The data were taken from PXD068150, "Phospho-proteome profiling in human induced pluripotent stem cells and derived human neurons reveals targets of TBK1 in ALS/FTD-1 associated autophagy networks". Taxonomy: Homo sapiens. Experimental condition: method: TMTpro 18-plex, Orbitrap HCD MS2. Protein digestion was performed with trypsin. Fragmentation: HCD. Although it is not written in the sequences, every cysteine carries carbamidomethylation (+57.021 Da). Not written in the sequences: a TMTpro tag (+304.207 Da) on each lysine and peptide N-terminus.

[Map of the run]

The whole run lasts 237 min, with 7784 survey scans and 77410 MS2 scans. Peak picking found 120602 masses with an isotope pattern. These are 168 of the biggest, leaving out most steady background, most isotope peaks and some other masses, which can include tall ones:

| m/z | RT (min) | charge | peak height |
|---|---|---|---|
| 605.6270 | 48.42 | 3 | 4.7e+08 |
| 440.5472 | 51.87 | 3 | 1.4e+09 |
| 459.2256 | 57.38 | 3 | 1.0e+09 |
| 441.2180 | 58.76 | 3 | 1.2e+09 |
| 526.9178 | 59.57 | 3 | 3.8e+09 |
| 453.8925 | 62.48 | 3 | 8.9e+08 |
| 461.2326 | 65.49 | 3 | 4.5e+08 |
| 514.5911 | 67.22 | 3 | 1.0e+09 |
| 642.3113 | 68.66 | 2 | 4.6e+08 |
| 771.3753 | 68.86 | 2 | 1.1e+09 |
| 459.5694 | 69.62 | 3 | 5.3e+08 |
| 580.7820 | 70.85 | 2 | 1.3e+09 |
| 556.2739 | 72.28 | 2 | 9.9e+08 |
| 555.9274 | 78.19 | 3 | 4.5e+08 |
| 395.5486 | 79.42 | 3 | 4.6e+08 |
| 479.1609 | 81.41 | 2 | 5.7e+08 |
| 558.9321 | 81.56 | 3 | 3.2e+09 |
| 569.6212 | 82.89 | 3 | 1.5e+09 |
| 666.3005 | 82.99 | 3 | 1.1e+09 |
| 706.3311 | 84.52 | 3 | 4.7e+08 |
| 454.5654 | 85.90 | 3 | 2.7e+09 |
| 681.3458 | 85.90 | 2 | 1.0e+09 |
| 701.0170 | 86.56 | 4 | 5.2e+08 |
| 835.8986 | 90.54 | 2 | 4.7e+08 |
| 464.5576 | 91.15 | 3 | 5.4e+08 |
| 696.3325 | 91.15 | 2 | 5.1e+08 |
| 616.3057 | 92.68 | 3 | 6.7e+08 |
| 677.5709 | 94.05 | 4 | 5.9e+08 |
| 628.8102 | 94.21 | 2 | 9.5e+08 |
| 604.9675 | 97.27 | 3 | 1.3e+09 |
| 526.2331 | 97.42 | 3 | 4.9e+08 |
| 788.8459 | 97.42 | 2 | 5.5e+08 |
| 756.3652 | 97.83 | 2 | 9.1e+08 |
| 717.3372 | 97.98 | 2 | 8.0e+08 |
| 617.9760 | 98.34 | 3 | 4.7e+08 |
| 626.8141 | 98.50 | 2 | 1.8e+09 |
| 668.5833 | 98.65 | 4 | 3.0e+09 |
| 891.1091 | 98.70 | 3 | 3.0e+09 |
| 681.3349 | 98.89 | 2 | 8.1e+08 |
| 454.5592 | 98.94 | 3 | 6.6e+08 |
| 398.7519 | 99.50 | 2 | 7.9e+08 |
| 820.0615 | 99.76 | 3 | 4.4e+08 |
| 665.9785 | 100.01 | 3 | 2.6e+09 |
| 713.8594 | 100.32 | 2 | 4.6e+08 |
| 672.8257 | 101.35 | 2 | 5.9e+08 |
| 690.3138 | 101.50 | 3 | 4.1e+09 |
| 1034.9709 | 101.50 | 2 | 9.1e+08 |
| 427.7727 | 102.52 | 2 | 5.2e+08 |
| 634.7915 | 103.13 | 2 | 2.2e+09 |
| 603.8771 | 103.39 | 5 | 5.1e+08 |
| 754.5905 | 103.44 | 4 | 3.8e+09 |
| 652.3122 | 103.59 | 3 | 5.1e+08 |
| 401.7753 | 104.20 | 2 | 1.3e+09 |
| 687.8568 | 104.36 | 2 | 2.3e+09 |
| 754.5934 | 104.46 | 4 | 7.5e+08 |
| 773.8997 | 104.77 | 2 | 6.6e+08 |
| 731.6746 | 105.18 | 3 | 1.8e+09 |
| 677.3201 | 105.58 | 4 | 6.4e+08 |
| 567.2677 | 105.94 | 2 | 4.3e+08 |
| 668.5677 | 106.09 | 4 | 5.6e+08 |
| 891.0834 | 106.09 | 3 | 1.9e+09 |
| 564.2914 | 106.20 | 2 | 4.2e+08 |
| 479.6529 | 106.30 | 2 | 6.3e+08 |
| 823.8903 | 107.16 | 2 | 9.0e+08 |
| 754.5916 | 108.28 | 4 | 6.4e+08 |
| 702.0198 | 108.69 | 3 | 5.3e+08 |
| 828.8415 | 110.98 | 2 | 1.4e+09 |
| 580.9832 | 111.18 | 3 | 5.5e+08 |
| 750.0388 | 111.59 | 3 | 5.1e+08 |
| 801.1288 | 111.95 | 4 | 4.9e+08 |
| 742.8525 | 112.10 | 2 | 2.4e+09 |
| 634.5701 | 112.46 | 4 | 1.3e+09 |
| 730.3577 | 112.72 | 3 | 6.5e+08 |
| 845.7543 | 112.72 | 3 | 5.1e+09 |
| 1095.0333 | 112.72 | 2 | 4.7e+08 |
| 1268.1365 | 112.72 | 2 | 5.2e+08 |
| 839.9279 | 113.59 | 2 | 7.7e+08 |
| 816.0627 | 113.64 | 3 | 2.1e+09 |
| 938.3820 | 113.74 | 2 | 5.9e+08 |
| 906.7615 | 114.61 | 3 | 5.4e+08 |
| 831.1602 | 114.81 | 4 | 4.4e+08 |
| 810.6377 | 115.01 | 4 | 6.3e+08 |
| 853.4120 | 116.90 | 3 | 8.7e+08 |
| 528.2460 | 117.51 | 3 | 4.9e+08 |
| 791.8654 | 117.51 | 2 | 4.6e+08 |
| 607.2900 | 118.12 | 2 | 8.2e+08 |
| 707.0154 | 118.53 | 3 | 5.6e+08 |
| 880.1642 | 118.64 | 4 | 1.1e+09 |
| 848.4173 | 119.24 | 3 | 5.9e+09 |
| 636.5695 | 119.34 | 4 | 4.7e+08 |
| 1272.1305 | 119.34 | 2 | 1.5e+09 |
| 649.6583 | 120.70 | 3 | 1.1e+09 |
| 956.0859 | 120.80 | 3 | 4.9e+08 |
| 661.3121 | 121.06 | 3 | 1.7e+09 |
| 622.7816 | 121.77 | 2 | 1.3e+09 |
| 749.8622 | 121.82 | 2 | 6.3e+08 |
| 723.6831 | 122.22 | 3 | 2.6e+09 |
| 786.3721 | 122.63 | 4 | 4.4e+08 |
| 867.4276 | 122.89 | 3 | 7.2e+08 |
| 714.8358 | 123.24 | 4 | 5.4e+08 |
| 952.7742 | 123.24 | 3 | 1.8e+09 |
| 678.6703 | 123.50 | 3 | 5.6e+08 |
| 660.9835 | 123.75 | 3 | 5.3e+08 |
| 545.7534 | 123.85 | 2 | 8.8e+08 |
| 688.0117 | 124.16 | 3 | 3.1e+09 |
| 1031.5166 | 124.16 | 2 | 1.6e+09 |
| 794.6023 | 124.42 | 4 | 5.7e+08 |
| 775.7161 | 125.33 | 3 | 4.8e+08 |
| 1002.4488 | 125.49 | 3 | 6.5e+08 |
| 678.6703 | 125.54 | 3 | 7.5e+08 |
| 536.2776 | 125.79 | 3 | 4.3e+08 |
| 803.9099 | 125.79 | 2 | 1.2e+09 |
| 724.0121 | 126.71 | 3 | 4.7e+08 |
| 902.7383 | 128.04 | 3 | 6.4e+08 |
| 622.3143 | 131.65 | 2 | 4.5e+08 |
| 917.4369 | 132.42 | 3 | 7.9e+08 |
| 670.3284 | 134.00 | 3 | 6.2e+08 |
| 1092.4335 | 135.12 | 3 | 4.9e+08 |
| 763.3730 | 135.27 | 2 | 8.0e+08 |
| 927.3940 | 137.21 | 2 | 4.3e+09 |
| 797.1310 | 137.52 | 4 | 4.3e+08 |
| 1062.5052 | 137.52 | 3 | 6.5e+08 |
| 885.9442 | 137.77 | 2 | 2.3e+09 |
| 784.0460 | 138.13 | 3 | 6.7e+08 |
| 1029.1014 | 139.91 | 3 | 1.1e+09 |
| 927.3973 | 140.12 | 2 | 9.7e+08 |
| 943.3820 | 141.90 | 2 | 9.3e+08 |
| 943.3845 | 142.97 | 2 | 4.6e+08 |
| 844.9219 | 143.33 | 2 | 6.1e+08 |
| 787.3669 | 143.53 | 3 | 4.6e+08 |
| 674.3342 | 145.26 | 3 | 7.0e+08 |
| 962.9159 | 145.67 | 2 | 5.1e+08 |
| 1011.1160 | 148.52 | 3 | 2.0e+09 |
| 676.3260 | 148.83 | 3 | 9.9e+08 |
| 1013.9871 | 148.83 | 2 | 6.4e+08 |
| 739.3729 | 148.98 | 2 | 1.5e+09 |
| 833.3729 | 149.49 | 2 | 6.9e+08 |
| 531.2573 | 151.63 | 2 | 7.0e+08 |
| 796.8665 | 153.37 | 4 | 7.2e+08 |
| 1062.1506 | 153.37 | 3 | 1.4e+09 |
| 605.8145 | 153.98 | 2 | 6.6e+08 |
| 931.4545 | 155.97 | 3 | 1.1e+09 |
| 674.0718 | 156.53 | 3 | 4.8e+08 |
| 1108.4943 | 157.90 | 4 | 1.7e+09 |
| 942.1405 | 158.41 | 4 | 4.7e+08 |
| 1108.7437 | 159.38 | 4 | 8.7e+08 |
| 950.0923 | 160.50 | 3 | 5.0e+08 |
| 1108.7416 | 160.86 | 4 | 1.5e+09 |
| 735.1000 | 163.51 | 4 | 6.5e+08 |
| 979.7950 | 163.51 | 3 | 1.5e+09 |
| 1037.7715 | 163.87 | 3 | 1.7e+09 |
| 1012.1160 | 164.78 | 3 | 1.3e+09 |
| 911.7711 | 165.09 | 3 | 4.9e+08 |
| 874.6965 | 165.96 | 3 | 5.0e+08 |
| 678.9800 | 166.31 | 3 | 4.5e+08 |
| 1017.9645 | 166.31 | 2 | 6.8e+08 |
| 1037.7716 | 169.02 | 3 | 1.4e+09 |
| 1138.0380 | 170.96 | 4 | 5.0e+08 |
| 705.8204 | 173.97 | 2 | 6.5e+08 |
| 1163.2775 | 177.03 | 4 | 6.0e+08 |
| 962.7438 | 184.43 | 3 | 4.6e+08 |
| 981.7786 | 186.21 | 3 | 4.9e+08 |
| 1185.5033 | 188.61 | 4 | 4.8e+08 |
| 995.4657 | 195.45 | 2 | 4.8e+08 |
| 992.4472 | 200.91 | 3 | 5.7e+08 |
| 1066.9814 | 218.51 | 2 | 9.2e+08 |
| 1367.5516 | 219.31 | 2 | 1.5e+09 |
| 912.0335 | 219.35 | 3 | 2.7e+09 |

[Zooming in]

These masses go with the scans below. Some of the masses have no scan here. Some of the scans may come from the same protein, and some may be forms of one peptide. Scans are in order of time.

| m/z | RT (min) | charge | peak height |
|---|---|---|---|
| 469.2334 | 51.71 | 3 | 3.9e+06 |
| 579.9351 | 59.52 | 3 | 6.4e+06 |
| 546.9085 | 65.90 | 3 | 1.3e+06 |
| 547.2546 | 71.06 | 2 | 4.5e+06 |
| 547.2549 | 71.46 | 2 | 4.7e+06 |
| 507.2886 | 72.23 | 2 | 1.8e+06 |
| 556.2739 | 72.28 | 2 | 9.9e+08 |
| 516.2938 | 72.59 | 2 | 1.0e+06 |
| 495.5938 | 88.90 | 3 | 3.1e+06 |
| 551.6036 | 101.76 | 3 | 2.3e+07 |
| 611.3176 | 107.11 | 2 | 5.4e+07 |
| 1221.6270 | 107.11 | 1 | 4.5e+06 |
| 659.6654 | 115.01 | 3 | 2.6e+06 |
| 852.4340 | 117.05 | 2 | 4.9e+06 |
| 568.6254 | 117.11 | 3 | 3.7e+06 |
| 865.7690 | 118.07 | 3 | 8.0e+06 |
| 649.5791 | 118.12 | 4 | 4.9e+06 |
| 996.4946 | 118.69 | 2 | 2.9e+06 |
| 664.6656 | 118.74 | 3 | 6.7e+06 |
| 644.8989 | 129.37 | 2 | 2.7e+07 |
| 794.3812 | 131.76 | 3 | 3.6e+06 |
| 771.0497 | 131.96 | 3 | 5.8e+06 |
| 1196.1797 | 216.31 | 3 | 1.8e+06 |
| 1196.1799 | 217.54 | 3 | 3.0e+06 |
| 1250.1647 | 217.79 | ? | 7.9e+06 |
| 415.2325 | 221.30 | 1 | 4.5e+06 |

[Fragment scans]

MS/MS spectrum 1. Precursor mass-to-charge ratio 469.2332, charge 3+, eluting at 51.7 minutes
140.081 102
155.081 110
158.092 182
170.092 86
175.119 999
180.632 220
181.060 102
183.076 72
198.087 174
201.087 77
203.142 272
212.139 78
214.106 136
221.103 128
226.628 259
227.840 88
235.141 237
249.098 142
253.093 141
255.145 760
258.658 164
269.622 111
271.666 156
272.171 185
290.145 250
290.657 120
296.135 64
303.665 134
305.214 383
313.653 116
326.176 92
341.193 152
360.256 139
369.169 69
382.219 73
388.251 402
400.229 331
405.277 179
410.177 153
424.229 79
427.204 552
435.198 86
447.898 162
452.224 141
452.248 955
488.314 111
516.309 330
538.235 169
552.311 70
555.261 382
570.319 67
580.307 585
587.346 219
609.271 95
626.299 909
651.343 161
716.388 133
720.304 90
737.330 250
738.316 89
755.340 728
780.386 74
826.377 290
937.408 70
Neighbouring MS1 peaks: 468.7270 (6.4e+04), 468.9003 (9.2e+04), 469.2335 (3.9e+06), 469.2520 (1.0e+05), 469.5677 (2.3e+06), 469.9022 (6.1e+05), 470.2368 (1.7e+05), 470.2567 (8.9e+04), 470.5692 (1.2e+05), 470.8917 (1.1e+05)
Explained peaks:
- y1, 175.12
- y2, 290.15
- y3, 427.20
- y3++, 214.11
- y4, 555.26
- y5, 626.30
- y5++, 313.65
- y6, 755.34
- y7, 826.38
- b1, 452.25
- b2, 580.31
- b3, 651.34
- b4, 780.39
- y1-NH3, 158.09
- y3-NH3, 410.18
- y4-NH3, 538.24
- y4-NH3++, 269.62
- y5-NH3, 609.27
- y6-H2O, 737.33
- y6-NH3, 738.32
- y6-H2O++, 369.17
- y8-NH3, 937.41
- b2-CH4SO, 516.31
- b3-CH4SO, 587.35
- b4-CH4SO, 716.39
- a2, 552.31
- prec-CH4SO+++, 447.90
- internal-AE-H2O, 183.08
- internal-AE, 201.09
- internal-HD, 253.09
- cleaved tag, 305.21
Best candidate: M[Oxidation]QAEAQHDR (prob. 99%)

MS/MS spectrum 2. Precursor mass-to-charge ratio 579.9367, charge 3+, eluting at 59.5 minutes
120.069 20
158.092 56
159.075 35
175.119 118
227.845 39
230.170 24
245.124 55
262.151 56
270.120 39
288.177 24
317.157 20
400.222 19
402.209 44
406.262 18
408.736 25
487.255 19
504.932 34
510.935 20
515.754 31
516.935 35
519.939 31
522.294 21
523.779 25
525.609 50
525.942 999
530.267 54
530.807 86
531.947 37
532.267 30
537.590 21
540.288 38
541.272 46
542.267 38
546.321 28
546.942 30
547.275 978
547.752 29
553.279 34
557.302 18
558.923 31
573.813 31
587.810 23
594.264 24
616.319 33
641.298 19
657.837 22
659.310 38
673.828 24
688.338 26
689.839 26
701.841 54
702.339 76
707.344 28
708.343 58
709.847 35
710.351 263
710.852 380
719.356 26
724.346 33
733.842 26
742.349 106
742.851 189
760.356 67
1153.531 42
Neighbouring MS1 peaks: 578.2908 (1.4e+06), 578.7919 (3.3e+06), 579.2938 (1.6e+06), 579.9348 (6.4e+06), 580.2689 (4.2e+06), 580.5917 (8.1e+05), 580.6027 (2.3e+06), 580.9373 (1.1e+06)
Explained peaks:
- y1, 175.12
- y2, 262.15
- y5, 594.26
- y10++, 547.75
- b1, 406.26
- y1-NH3, 158.09
- y2-NH3, 245.12
- y4-CH4SO, 402.21
- y5-CH4SO, 530.27
- y6-CH4SO, 659.31
- y7-CH4SO, 760.36
- y10-CH4SO++, 515.75
- b3-H3PO4, 546.32
- b6-H3PO4++, 408.74
- b8-H3PO4++, 523.78
- b9-H3PO4++, 587.81
- b10-H3PO4++, 616.32
- b11-H3PO4++, 689.84
- prec-H3PO4+++, 547.28
Best candidate: TAS[Phospho]GGRTEQGM[Oxidation]SR (prob. 95%)

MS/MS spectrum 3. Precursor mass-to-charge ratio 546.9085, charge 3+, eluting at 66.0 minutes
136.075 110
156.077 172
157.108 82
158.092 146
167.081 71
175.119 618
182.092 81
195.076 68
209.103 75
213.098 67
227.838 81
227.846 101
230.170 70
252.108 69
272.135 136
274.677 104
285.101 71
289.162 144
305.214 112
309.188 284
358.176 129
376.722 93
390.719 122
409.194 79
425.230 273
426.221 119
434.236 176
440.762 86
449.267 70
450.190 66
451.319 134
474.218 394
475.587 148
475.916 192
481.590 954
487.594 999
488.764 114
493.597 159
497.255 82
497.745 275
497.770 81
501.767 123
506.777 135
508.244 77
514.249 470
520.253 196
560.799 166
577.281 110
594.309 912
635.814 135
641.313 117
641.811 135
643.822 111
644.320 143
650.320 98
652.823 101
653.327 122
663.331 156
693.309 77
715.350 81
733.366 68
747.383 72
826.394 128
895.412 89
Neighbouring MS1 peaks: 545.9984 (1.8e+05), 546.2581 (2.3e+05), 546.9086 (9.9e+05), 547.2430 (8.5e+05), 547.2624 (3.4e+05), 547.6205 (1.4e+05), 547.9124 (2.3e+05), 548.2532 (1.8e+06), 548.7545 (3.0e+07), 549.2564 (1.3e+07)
Explained peaks:
- y1, 175.12
- y2, 289.16
- y3, 426.22
- y4, 497.26
- y5, 594.31
- b2++, 274.68
- b3, 715.35
- b3++, 358.18
- y1-H2O, 157.11
- y1-NH3, 158.09
- y2-NH3, 272.14
- y3-NH3, 409.19
- y5-NH3, 577.28
- y6-H3PO4, 663.33
- y7-H3PO4, 826.39
- b3-H3PO4++, 309.19
- b4-H3PO4++, 390.72
- b5-H3PO4++, 474.22
- prec-H3PO4+++, 514.25
- Imm-Y, 136.08
- cleaved tag, 305.21
Best candidate: SRS[Phospho]YS[Phospho]PAHNR (prob. 85%); else S[Phospho]RSYS[Phospho]PAHNR (prob. 10%)

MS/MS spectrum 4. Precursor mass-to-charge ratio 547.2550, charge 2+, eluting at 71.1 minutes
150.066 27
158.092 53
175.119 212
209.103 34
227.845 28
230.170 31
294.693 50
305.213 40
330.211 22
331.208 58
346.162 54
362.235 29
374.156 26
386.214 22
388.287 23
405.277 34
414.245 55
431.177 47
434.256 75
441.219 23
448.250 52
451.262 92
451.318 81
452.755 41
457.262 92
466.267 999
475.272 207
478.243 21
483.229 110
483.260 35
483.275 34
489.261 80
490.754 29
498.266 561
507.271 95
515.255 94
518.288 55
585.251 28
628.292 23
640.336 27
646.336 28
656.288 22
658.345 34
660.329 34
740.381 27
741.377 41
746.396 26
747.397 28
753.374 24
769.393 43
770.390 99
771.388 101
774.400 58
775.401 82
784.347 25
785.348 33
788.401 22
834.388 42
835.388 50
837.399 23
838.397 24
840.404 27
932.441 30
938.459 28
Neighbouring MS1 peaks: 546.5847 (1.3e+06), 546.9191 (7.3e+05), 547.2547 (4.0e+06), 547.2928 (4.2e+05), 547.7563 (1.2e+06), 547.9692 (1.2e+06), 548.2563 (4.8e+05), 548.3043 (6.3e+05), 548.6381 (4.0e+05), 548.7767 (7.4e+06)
Explained peaks:
- y1, 175.12
- y3, 331.21
- y4, 478.24
- b1, 362.24
- y1-NH3, 158.09
- y4-CH4SO, 414.25
- b3-H3PO4, 518.29
- prec-H3PO4++, 498.27
- prec-CH4SO++, 515.26
- cleaved tag, 305.21
Best candidate: GSS[Phospho]M[Oxidation]GVR (prob. 65%); else GS[Phospho]SM[Oxidation]GVR (prob. 35%)

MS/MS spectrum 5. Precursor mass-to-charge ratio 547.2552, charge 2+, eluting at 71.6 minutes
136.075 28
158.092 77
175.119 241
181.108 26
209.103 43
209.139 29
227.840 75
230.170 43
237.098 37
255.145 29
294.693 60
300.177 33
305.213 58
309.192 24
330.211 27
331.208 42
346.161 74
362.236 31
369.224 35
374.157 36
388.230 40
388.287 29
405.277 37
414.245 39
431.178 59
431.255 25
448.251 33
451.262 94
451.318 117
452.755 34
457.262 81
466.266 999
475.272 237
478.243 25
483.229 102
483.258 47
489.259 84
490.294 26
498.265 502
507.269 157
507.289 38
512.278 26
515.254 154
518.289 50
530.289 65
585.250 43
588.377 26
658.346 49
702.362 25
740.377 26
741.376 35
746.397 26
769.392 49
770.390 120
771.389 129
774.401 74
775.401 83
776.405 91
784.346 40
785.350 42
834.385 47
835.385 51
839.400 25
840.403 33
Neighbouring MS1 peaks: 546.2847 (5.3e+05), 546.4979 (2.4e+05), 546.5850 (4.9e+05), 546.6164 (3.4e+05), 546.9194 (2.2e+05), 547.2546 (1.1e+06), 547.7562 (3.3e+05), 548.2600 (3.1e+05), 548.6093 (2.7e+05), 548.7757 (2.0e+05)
Explained peaks:
- y1, 175.12
- y3, 331.21
- y4, 478.24
- b1, 362.24
- y1-NH3, 158.09
- y4-CH4SO, 414.25
- b2-H3PO4, 431.26
- b3-H3PO4, 518.29
- prec-H3PO4++, 498.27
- prec-CH4SO++, 515.25
- cleaved tag, 305.21
Best candidate: GS[Phospho]SM[Oxidation]GVR (prob. 70%); else GSS[Phospho]M[Oxidation]GVR (prob. 25%)

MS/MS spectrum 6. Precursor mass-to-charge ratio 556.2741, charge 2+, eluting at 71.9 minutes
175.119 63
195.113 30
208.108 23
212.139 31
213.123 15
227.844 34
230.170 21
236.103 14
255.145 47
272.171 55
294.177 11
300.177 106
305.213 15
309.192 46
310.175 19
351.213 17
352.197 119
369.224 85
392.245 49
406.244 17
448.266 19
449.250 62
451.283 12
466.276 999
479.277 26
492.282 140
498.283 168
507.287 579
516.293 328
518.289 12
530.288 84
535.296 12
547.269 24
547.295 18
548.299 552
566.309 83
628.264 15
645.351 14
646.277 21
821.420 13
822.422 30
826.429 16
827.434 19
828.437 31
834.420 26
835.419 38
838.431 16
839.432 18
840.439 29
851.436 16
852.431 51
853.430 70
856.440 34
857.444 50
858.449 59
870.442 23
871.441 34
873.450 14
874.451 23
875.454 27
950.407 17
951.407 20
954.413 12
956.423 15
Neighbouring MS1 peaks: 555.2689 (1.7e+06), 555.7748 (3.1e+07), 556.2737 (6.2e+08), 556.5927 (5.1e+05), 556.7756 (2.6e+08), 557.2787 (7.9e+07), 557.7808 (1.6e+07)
Explained peaks:
- y1, 175.12
- y2, 272.17
- y3, 369.22
- y4, 466.28
- b1, 392.25
- b2, 479.28
- b3, 646.28
- y2-NH3, 255.15
- y3-H2O, 351.21
- y3-NH3, 352.20
- y4-H2O, 448.27
- y4-NH3, 449.25
- y5-H3PO4, 535.30
- b3-H3PO4, 548.30
- b3-H2O, 628.26
- b4-H3PO4, 645.35
- a2, 451.28
- prec-H3PO4++, 507.29
- prec-H2O++, 547.27
- internal-PP, 195.11
- cleaved tag, 305.21
Best candidate: SSS[Phospho]PPPR (prob. 85%); else none of these (prob. 15%)

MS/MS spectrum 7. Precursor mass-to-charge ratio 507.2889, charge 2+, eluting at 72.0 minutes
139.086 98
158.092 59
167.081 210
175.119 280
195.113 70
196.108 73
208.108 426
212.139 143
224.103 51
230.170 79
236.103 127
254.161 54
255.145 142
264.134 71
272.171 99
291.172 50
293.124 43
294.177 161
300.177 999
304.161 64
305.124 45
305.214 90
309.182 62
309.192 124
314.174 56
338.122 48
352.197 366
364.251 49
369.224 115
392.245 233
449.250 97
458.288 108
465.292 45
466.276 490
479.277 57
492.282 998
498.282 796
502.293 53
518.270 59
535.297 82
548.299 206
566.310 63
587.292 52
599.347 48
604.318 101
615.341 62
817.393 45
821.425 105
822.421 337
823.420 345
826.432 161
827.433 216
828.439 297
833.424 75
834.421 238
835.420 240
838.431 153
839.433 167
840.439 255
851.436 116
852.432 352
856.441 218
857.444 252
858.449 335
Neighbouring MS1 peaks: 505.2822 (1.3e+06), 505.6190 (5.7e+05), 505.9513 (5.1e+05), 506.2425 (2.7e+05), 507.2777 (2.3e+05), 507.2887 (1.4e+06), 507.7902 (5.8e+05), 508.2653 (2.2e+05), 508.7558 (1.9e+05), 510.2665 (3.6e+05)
Relative to scan 6, the neutral mass is about 97.97 Da lighter. Shared peaks include that scan's b1, b2, y1, y2, y3 and y4. Moved by the same mass: scan 6's b3 to 548.30.
Explained peaks:
- y1, 175.12
- y2, 272.17
- y3, 369.22
- y4, 466.28
- y5, 535.30
- b1, 392.25
- b2, 479.28
- b3, 548.30
- y1-NH3, 158.09
- y2-H2O, 254.16
- y2-NH3, 255.15
- y3-NH3, 352.20
- y4-NH3, 449.25
- y5-NH3, 518.27
- y6-H2O, 604.32
- a1, 364.25
- prec-H2O++, 498.28
- internal-S[Dehydrated]PP, 264.13
- cleaved tag, 305.21
Best candidate: SSS[Dehydrated]PPPR (prob. 90%)

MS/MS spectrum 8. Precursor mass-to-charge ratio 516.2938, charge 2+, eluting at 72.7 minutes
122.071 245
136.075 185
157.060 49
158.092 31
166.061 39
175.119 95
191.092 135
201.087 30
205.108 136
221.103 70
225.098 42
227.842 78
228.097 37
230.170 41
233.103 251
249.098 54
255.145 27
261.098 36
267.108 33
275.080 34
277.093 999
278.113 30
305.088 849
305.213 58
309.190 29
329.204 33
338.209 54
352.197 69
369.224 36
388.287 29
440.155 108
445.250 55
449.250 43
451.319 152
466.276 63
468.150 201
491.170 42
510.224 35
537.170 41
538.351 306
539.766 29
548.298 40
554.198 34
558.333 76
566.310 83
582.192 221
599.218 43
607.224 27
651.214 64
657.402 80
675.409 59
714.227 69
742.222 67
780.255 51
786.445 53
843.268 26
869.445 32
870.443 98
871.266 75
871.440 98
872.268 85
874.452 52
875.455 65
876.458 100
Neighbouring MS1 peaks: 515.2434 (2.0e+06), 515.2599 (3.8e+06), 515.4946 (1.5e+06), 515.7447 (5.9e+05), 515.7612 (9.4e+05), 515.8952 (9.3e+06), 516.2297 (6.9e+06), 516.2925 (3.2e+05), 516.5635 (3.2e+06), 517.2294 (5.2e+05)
Compared with scan 7, this peptide measures about 18.01 Da heavier. Recurring here: scan 7's y1, y3 and y4. Moved by the same mass: scan 7's b3 to 566.31.
Explained peaks:
- y1, 175.12
- y3, 369.22
- y4, 466.28
- b3, 566.31
- y1-NH3, 158.09
- y2-NH3, 255.15
- y3-NH3, 352.20
- y4-NH3, 449.25
- b3-H2O, 548.30
- cleaved tag, 305.21
Best candidate: SSSPPPR (prob. 90%)

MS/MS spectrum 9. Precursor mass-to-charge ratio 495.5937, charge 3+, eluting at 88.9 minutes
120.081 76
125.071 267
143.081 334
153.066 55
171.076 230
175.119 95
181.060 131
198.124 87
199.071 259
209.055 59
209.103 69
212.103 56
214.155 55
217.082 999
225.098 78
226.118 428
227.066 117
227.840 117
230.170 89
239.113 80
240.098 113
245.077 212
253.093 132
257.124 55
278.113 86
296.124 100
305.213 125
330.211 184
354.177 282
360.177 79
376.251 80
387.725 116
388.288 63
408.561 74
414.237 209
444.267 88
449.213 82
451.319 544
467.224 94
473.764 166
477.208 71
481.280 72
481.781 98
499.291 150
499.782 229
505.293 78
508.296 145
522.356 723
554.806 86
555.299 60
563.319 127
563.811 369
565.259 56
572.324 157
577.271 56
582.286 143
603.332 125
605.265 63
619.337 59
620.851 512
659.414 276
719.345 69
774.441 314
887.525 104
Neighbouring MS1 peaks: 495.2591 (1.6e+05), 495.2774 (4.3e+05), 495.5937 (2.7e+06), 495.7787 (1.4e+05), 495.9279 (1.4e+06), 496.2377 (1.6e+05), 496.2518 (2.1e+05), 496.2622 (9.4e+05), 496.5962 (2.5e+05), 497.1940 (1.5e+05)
Explained peaks: none
Best candidate: not identified

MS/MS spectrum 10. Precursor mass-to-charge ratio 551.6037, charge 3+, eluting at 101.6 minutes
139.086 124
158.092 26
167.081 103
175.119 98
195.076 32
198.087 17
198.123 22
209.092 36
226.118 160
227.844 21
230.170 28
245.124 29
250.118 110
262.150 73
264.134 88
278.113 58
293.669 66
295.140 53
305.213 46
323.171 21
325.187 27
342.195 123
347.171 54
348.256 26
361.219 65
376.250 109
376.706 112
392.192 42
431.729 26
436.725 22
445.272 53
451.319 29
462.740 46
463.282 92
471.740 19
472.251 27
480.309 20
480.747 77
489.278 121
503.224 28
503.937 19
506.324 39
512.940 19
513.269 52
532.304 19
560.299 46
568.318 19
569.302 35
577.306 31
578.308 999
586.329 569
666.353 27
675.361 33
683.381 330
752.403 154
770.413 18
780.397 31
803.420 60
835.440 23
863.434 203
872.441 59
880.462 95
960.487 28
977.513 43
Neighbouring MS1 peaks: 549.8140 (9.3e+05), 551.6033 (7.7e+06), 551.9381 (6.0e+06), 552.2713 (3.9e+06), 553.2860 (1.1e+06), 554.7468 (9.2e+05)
Explained peaks:
- y1, 175.12
- y2, 262.15
- y3, 361.22
- y4, 489.28
- y5, 586.33
- y5++, 293.67
- y6, 683.38
- y6++, 342.20
- b1, 376.25
- b2, 463.28
- b3, 578.31
- b4, 675.36
- b5, 803.42
- y1-NH3, 158.09
- y2-NH3, 245.12
- y4-NH3, 472.25
- y5-H2O, 568.32
- y5-NH3, 569.30
- y6-NH3, 666.35
- y7-H3PO4, 752.40
- y7-H3PO4++, 376.71
- y8-H3PO4, 880.46
- y9-H3PO4, 977.51
- b2-H2O, 445.27
- b3-H2O, 560.30
- b6-H3PO4, 872.44
- a1, 348.26
- internal-PQ-CO, 198.12
- internal-PQ, 226.12
- internal-PPQ, 323.17
- internal-PQV, 325.19
- cleaved tag, 305.21
Best candidate: ASDPQS[Phospho]PPQVSR (prob. 99%)

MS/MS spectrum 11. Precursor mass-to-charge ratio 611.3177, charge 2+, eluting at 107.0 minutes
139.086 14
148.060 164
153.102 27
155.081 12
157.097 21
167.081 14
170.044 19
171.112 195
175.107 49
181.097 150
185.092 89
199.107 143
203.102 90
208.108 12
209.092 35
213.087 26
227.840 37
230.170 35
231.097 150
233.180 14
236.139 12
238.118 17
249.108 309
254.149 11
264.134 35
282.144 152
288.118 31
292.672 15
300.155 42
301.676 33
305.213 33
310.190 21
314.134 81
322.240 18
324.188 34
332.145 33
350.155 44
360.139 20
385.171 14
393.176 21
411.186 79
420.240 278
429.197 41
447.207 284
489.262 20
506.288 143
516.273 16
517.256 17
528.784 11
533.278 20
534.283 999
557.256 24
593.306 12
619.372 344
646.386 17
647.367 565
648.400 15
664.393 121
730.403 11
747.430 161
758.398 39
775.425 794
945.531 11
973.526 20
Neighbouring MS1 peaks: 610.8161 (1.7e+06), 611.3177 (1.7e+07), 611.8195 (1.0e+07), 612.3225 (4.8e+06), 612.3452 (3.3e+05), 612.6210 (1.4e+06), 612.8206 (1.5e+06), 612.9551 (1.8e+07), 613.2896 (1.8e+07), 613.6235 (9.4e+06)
Explained peaks:
- y1, 148.06
- y2, 249.11
- y3, 350.16
- y4, 447.21
- b1, 420.24
- b2, 534.28
- b3, 647.37
- b4, 775.43
- b6, 973.53
- y2-H2O, 231.10
- y3-H2O, 332.15
- y4-H2O, 429.20
- y5-H2O, 557.26
- b2-H2O, 516.27
- b2-NH3, 517.26
- b4-NH3, 758.40
- a2, 506.29
- a3, 619.37
- a4, 747.43
- a6, 945.53
- internal-PT-CO, 171.11
- internal-TT-CO, 175.11
- internal-PT-H2O, 181.10
- internal-TT-H2O, 185.09
- internal-PT, 199.11
- internal-TT, 203.10
- internal-PTT-H2O, 282.14
- internal-PTT, 300.16
- cleaved tag, 305.21
Best candidate: DNIQPTTE (prob. 99%)

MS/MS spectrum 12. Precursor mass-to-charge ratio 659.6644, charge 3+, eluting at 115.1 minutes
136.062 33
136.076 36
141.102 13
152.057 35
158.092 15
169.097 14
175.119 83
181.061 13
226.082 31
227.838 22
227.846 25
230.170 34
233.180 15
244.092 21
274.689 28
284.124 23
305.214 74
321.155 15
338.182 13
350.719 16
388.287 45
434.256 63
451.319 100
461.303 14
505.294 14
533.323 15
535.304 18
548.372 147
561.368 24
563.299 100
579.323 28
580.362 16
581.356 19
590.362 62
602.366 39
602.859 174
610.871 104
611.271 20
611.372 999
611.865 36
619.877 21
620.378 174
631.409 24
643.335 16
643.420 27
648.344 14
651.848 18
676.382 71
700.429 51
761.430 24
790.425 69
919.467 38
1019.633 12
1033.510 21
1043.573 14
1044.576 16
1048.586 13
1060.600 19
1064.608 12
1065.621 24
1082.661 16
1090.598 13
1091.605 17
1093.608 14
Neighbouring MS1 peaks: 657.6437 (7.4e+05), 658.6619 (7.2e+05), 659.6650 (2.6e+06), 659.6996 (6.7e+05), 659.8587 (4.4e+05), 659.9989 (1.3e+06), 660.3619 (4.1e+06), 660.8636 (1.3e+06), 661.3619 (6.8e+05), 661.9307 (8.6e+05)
Explained peaks:
- y1, 451.32
- y2, 548.37
- y2++, 274.69
- b1, 434.26
- b2, 563.30
- b3, 676.38
- b4, 790.43
- b5, 919.47
- b6, 1033.51
- y3-H3PO4, 631.41
- a2, 535.30
- cleaved tag, 305.21
Best candidate: EELNENQST[Phospho]PK (prob. 70%); else EELNENQS[Phospho]TPK (prob. 25%)

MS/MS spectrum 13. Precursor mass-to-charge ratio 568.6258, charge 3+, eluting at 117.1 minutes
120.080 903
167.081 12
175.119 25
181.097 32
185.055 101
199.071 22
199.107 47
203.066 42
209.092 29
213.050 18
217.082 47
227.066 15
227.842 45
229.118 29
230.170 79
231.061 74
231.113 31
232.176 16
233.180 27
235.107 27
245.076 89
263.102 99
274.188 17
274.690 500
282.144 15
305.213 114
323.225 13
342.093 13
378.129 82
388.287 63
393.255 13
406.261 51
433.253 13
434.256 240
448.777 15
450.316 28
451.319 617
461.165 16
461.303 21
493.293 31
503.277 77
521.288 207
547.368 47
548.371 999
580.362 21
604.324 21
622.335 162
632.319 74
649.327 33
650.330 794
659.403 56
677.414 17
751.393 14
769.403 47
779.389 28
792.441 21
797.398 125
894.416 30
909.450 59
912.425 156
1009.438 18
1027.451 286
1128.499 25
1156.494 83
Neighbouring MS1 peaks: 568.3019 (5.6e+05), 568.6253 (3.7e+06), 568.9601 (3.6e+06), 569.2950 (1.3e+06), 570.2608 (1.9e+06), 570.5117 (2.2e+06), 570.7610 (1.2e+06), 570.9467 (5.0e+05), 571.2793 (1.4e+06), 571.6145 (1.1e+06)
Explained peaks:
- y1, 451.32
- y2, 548.37
- y2++, 274.69
- y3, 677.41
- y4, 792.44
- b1, 434.26
- b2, 521.29
- b3, 650.33
- b4, 797.40
- b5, 912.43
- b6, 1027.45
- b7, 1156.49
- y3-H2O, 659.40
- b2-H2O, 503.28
- b3-H2O, 632.32
- b4-H2O, 779.39
- b5-H2O, 894.42
- b6-H2O, 1009.44
- a1, 406.26
- a2, 493.29
- a3, 622.34
- a4, 769.40
- a7, 1128.50
- internal-SE-H2O, 199.07
- internal-DD-CO, 203.07
- internal-SE, 217.08
- internal-DE-H2O, 227.07
- internal-DD, 231.06
- internal-FD-CO, 235.11
- internal-DE, 245.08
- internal-FD, 263.10
- internal-FDD, 378.13
- Imm-F, 120.08
- cleaved tag, 305.21
Best candidate: ESEFDDEPK (prob. 99%)

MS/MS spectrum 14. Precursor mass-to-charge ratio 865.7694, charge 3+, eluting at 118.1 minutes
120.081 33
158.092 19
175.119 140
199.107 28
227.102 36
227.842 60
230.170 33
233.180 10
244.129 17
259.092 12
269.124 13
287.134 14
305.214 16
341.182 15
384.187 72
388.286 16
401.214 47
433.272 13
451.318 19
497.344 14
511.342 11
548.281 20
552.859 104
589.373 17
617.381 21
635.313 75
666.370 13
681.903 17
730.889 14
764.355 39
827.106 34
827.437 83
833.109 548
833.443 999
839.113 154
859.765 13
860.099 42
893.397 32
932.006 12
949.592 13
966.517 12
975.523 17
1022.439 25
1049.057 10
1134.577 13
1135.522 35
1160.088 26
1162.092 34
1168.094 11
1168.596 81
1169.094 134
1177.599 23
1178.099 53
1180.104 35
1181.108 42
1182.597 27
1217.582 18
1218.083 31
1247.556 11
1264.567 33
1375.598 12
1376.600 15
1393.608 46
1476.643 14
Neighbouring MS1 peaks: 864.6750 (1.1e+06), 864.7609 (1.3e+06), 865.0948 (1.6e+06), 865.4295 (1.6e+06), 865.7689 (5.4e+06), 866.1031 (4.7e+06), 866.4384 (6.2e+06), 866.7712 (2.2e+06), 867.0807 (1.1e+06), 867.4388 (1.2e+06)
Explained peaks:
- y1, 175.12
- y3, 401.21
- y4, 548.28
- y5, 635.31
- y6, 764.36
- y7, 893.40
- y8, 1022.44
- y9, 1135.52
- y10, 1264.57
- y11, 1393.61
- b1, 433.27
- b2, 589.37
- b3++, 511.34
- b5++, 666.37
- b6++, 730.89
- y1-NH3, 158.09
- y2-NH3, 287.13
- y3-NH3, 384.19
- y11-H2O, 1375.60
- y12-H3PO4, 1476.64
- b4-H3PO4++, 552.86
- b5-H3PO4++, 617.38
- b6-H3PO4++, 681.90
- b10-H3PO4++, 932.01
- b11-H3PO4++, 975.52
- b12-H3PO4++, 1049.06
- prec-H3PO4+++, 833.11
- prec-H2O+++, 859.77
- prec-NH3+++, 860.10
- internal-PE-CO, 199.11
- internal-PE, 227.10
- internal-EE, 259.09
- Imm-F, 120.08
- cleaved tag, 305.21
- prec-H3PO4+++ M+1, 833.44
- y11-H2O M+1, 1376.60
Best candidate: QRKT[Phospho]EELEEESFPER (prob. 99%)

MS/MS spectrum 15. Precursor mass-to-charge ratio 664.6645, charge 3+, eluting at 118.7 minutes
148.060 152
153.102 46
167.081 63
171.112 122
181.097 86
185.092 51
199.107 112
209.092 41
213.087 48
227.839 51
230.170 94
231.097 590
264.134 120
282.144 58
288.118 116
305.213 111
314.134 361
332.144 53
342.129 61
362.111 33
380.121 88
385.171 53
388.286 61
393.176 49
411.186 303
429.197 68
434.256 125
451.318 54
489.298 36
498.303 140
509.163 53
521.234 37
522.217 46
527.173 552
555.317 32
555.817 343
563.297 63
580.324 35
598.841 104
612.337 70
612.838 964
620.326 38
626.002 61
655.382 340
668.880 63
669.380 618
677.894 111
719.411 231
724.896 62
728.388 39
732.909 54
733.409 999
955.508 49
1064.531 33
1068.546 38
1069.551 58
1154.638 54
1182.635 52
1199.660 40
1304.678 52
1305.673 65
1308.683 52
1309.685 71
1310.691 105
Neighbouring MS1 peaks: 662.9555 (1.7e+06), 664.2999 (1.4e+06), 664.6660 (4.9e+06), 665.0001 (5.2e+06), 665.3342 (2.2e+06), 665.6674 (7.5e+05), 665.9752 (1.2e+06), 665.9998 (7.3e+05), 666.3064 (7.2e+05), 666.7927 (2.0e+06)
Explained peaks:
- y1, 148.06
- y4, 527.17
- b1, 434.26
- b2, 563.30
- b3++, 498.30
- b4++, 555.82
- b5++, 612.84
- b6++, 669.38
- b7++, 733.41
- y2-H3PO4, 231.10
- y3-H3PO4, 332.14
- y4-H3PO4, 429.20
- y4-H2O, 509.16
- b3-H2O++, 489.30
- b7-NH3++, 724.90
- internal-PT-CO, 171.11
- internal-PT-H2O, 181.10
- internal-PT, 199.11
- internal-PTT[Phospho]-H2O, 362.11
- internal-PTT[Phospho], 380.12
- cleaved tag, 305.21
Best candidate: EEKDNIQPTT[Phospho]E (prob. 98%)

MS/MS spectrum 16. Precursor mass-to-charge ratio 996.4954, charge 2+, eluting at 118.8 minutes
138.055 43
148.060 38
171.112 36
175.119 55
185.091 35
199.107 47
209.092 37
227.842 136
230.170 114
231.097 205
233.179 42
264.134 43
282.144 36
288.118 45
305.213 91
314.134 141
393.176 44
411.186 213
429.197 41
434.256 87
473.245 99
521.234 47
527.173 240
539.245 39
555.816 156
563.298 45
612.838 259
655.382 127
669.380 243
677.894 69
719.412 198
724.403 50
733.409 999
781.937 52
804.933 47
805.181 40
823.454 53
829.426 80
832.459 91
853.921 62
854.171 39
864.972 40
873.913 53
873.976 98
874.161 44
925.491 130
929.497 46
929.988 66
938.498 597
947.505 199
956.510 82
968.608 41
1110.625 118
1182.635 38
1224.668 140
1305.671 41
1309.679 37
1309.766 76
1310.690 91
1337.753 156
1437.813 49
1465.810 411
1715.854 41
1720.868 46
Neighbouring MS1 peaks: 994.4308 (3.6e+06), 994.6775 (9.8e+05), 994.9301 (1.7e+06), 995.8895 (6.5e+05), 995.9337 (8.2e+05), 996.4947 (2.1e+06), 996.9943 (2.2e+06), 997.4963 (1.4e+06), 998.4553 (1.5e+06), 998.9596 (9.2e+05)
The same neutral mass as scan 15, in a different charge state and at about the same time. Shared peaks include scan 15's b1, b2, b5++, b6++, b7++, y1 and y4.
Explained peaks:
- y1, 148.06
- y4, 527.17
- b1, 434.26
- b2, 563.30
- b4, 1110.63
- b5, 1224.67
- b5++, 612.84
- b6, 1337.75
- b6++, 669.38
- b7, 1465.81
- b7++, 733.41
- b8++, 781.94
- b9++, 832.46
- y2-H3PO4, 231.10
- y4-H3PO4, 429.20
- b7-H2O++, 724.40
- b9-H2O++, 823.45
- b10-H3PO4++, 873.98
- a6, 1309.77
- a7, 1437.81
- prec-H3PO4++, 947.51
- internal-PT-CO, 171.11
- internal-PT, 199.11
- cleaved tag, 305.21
Best candidate: EEKDNIQPTT[Phospho]E (prob. 90%); else EEKDNIQPT[Phospho]TE (prob. 10%)

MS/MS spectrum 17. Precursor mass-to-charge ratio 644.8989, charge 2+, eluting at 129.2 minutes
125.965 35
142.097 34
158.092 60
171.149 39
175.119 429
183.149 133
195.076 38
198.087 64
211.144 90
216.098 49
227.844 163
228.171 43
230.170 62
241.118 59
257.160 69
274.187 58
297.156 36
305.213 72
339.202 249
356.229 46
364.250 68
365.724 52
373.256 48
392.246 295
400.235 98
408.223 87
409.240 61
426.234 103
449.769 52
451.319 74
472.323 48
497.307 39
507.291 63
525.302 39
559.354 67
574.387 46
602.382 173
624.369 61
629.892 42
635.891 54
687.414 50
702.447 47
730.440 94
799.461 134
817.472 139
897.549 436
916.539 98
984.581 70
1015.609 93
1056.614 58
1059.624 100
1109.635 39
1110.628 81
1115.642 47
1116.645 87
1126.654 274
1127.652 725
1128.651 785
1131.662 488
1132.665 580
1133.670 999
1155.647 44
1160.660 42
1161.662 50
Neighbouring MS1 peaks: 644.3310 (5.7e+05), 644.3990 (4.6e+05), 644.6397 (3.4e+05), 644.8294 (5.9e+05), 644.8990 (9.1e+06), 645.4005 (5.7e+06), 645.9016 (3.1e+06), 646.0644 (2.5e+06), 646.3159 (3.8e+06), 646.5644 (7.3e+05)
Explained peaks:
- y1, 175.12
- y2, 274.19
- y3, 373.26
- y4, 472.32
- y5, 559.35
- y6, 687.41
- y8, 897.55
- b1, 392.25
- b3, 602.38
- b4, 730.44
- b5, 817.47
- b6, 916.54
- b7, 1015.61
- y1-NH3, 158.09
- y2-NH3, 257.16
- y3-NH3, 356.23
- b5-H2O, 799.46
- a1, 364.25
- a3, 574.39
- a4, 702.45
- prec-H2O++, 635.89
- internal-PLQ, 339.20
- internal-PLQS, 426.23
- internal-PLQSV, 525.30
- internal-PLQSVV, 624.37
- cleaved tag, 305.21
Best candidate: SPLQSVVVR (prob. 99%)

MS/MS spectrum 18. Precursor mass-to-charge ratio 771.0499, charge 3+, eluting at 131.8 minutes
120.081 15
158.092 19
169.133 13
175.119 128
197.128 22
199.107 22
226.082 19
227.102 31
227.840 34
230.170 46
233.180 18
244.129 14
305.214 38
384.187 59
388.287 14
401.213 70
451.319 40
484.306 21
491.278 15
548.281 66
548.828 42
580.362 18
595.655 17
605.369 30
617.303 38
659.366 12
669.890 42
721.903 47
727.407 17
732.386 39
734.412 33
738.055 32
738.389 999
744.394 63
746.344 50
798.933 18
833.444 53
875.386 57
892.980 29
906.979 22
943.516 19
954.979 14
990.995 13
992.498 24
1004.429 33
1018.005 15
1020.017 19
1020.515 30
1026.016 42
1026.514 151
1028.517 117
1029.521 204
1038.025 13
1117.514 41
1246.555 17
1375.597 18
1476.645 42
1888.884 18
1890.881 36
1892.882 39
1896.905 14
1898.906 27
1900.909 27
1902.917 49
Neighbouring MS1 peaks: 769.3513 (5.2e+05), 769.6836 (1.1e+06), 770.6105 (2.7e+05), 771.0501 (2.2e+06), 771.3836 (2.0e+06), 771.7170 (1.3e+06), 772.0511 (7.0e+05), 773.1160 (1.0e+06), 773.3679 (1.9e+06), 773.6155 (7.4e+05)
Relative to scan 14, this peptide measures about 284.16 Da lighter. The peaks in common include that scan's y1, y3 and y4.
Explained peaks:
- y1, 175.12
- y3, 401.21
- y4, 548.28
- b3++, 484.31
- b4++, 548.83
- b5++, 605.37
- b6++, 669.89
- b7++, 734.41
- b8++, 798.93
- y1-NH3, 158.09
- y3-NH3, 384.19
- y5-H3PO4, 617.30
- y6-H3PO4, 746.34
- y7-H3PO4, 875.39
- y8-H3PO4, 1004.43
- y9-H3PO4, 1117.51
- y10-H3PO4, 1246.56
- y11-H3PO4, 1375.60
- y12-H3PO4, 1476.65
- b9-H3PO4++, 833.44
- b10-H3PO4++, 906.98
- b12-H3PO4++, 1020.02
- prec-H3PO4+++, 738.39
- internal-PE-CO, 199.11
- internal-PE, 227.10
- Imm-F, 120.08
- cleaved tag, 305.21
- b12-H3PO4++ M+1, 1020.52
Best candidate: KTEELEEES[Phospho]FPER (prob. 99%)

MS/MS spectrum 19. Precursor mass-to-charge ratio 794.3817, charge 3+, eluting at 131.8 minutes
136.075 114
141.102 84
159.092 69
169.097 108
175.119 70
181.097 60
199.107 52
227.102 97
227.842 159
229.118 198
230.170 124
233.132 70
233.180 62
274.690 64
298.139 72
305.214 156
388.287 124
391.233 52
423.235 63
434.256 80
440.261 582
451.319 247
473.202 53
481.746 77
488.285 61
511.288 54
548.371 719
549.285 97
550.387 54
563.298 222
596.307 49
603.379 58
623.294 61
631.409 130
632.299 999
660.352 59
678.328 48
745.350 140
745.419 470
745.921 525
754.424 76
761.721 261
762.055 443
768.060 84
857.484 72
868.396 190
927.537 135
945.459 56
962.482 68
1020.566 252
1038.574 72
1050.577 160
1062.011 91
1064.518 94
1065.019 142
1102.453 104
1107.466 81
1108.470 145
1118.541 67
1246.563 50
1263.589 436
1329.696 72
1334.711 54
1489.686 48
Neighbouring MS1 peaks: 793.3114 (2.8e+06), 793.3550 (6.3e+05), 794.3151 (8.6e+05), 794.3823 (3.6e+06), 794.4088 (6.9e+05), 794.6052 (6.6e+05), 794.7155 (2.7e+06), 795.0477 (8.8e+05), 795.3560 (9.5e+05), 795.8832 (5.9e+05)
Explained peaks:
- y1, 451.32
- y2, 548.37
- y2++, 274.69
- y6, 1118.54
- b5, 962.48
- b5++, 481.75
- b7, 1263.59
- b7++, 632.30
- b9, 1489.69
- b9++, 745.35
- y3-H3PO4, 631.41
- y6-H3PO4, 1020.57
- b5-NH3, 945.46
- b7-NH3, 1246.56
- b7-H2O++, 623.29
- b11-H3PO4++, 868.40
- prec-H3PO4+++, 761.72
- internal-PE-CO, 199.11
- internal-PE, 227.10
- Imm-Y, 136.08
- Imm-W, 159.09
- cleaved tag, 305.21
- prec-H3PO4+++ M+1, 762.06
Best candidate: NREEEWDPEYT[Phospho]PK (prob. 99%)

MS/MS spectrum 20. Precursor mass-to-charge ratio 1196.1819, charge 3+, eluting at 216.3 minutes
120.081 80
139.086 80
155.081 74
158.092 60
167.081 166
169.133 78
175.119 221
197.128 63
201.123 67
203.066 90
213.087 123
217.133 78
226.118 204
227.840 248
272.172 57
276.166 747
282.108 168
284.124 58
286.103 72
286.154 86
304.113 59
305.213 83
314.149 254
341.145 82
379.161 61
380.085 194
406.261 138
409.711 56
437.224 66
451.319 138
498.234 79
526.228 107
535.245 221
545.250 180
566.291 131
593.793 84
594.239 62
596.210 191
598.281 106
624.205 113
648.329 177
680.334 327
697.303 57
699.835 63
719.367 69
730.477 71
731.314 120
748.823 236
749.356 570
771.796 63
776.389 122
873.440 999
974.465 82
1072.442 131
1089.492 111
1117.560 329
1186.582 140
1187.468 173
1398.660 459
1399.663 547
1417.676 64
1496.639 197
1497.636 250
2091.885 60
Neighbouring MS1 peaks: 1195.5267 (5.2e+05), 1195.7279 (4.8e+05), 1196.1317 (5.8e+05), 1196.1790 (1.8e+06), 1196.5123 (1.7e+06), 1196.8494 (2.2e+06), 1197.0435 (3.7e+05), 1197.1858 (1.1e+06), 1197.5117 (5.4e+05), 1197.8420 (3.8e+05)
Explained peaks:
- y1, 175.12
- y2, 276.17
- y5, 535.25
- y6, 648.33
- y7, 719.37
- y8, 776.39
- y9, 873.44
- y9++, 437.22
- y11, 1117.56
- y14, 1496.64
- y14++, 748.82
- b1, 406.26
- b2, 566.29
- b3, 680.33
- b6, 1072.44
- y1-NH3, 158.09
- y12-H3PO4, 1186.58
- y12-H3PO4++, 593.79
- y14-H3PO4, 1398.66
- y14-H3PO4++, 699.84
- b4-H3PO4, 749.36
- b6-H3PO4, 974.47
- internal-PG, 155.08
- internal-VP-CO, 169.13
- internal-VP, 197.13
- internal-DS, 203.07
- internal-PD, 213.09
- internal-PQ, 226.12
- internal-STD-H2O, 286.10
- internal-STD, 304.11
- internal-PDS[Phospho], 380.09
- internal-PDS[Phospho]PF, 624.21
- Imm-F, 120.08
- cleaved tag, 305.21
- y14-H3PO4 M+1, 1399.66
- y14 M+1, 1497.64
Best candidate: TCNS[Phospho]PQNSTDSVSDIVPDS[Phospho]PFPGALGSDTR via the M+1 peak (prob. 99%)

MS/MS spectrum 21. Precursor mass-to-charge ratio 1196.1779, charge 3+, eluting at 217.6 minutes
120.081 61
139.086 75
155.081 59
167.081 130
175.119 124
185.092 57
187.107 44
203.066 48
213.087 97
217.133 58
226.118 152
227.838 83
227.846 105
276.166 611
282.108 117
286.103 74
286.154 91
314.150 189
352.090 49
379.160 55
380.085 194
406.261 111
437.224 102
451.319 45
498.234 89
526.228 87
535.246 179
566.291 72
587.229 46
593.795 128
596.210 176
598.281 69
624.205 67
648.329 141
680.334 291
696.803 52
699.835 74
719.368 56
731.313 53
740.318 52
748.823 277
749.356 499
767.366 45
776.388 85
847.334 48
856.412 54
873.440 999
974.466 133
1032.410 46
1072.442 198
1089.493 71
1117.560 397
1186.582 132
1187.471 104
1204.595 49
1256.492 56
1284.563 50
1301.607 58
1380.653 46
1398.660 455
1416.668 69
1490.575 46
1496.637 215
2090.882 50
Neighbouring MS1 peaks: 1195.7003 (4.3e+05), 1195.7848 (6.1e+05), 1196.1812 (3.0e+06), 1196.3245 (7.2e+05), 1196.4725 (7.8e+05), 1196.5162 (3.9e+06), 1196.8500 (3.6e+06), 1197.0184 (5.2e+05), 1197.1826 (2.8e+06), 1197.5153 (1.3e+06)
Explained peaks:
- y1, 175.12
- y2, 276.17
- y5, 535.25
- y6, 648.33
- y7, 719.37
- y8, 776.39
- y9, 873.44
- y9++, 437.22
- y11, 1117.56
- y12, 1284.56
- y14, 1496.64
- y14++, 748.82
- b1, 406.26
- b2, 566.29
- b3, 680.33
- b4, 847.33
- b6, 1072.44
- y9-NH3, 856.41
- y12-H3PO4, 1186.58
- y12-H3PO4++, 593.80
- y13-H3PO4, 1301.61
- y14-H3PO4, 1398.66
- y14-H3PO4++, 699.84
- b4-H3PO4, 749.36
- b6-H3PO4, 974.47
- b8-NH3, 1256.49
- internal-PG, 155.08
- internal-PD-CO, 185.09
- internal-SV, 187.11
- internal-DS, 203.07
- internal-PD, 213.09
- internal-PQ, 226.12
- internal-PDS[Phospho], 380.09
- internal-PDS[Phospho]PF, 624.21
- Imm-F, 120.08
Best candidate: TCNS[Phospho]PQNSTDSVSDIVPDS[Phospho]PFPGALGSDTR via the M+1 peak (prob. 90%)

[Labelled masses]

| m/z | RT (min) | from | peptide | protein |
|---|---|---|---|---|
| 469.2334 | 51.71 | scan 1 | M[Oxidation]QAEAQHDR | TAOK1 |
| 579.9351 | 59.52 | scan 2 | TAS[Phospho]GGRTEQGM[Oxidation]SR | TAOK1 |
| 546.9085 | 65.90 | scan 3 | SRS[Phospho]YS[Phospho]PAHNR (site uncertain) | THRAP3 |
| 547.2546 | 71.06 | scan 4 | GSS[Phospho]M[Oxidation]GVR (site uncertain) | TAOK1 |
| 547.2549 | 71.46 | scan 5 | GS[Phospho]SM[Oxidation]GVR (site uncertain) | TAOK1 |
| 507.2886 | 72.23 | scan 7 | SSS[Dehydrated]PPPR | THRAP3 |
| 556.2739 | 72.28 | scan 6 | SSS[Phospho]PPPR | THRAP3 |
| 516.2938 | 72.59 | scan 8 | SSSPPPR | THRAP3 |
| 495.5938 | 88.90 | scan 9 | no label | - |
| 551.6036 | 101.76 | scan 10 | ASDPQS[Phospho]PPQVSR | TAOK1 |
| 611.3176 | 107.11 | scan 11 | DNIQPTTE | THRAP3 |
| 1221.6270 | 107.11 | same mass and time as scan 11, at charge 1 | DNIQPTTE | THRAP3 |
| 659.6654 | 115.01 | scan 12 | EELNENQST[Phospho]PK (site uncertain) | TAOK1 |
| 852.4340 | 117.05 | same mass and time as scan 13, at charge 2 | ESEFDDEPK | THRAP3 |
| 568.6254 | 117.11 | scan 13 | ESEFDDEPK | THRAP3 |
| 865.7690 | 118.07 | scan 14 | QRKT[Phospho]EELEEESFPER | THRAP3 |
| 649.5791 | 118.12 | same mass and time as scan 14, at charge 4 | QRKT[Phospho]EELEEESFPER | THRAP3 |
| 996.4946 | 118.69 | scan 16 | EEKDNIQPTT[Phospho]E (site uncertain) | THRAP3 |
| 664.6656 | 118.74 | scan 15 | EEKDNIQPTT[Phospho]E | THRAP3 |
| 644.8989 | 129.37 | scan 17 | SPLQSVVVR | THRAP3 |
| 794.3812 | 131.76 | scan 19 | NREEEWDPEYT[Phospho]PK | THRAP3 |
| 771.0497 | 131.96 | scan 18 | KTEELEEES[Phospho]FPER | THRAP3 |
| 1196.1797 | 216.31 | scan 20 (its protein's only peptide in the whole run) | TCNS[Phospho]PQNSTDSVSDIVPDS[Phospho]PFPGALGSDTR via the M+1 peak | USP10 (rests on one peptide) |
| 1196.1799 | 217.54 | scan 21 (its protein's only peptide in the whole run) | TCNS[Phospho]PQNSTDSVSDIVPDS[Phospho]PFPGALGSDTR via the M+1 peak | USP10 (rests on one peptide) |
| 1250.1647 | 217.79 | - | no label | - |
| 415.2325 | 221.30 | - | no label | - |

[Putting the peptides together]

- Scans 1, 2, 4, 5, 10 and 12: 5 peptides of Serine/threonine-protein kinase TAO1 (TAOK1, Q7L7X3). These scans cover residues 416-427, 568-578, 821-829, 957-963 and 972-984 of its 1001 residues.
- Scans 3, 6, 7, 8, 11, 13, 14, 15, 16, 17, 18 and 19: 9 peptides of Thyroid hormone receptor-associated protein 3 (THRAP3, Q9Y2W1). These scans cover residues 51-60, 253-261, 443-451, 484-498, 533-539, 864-876 and 945-955 of its 955 residues.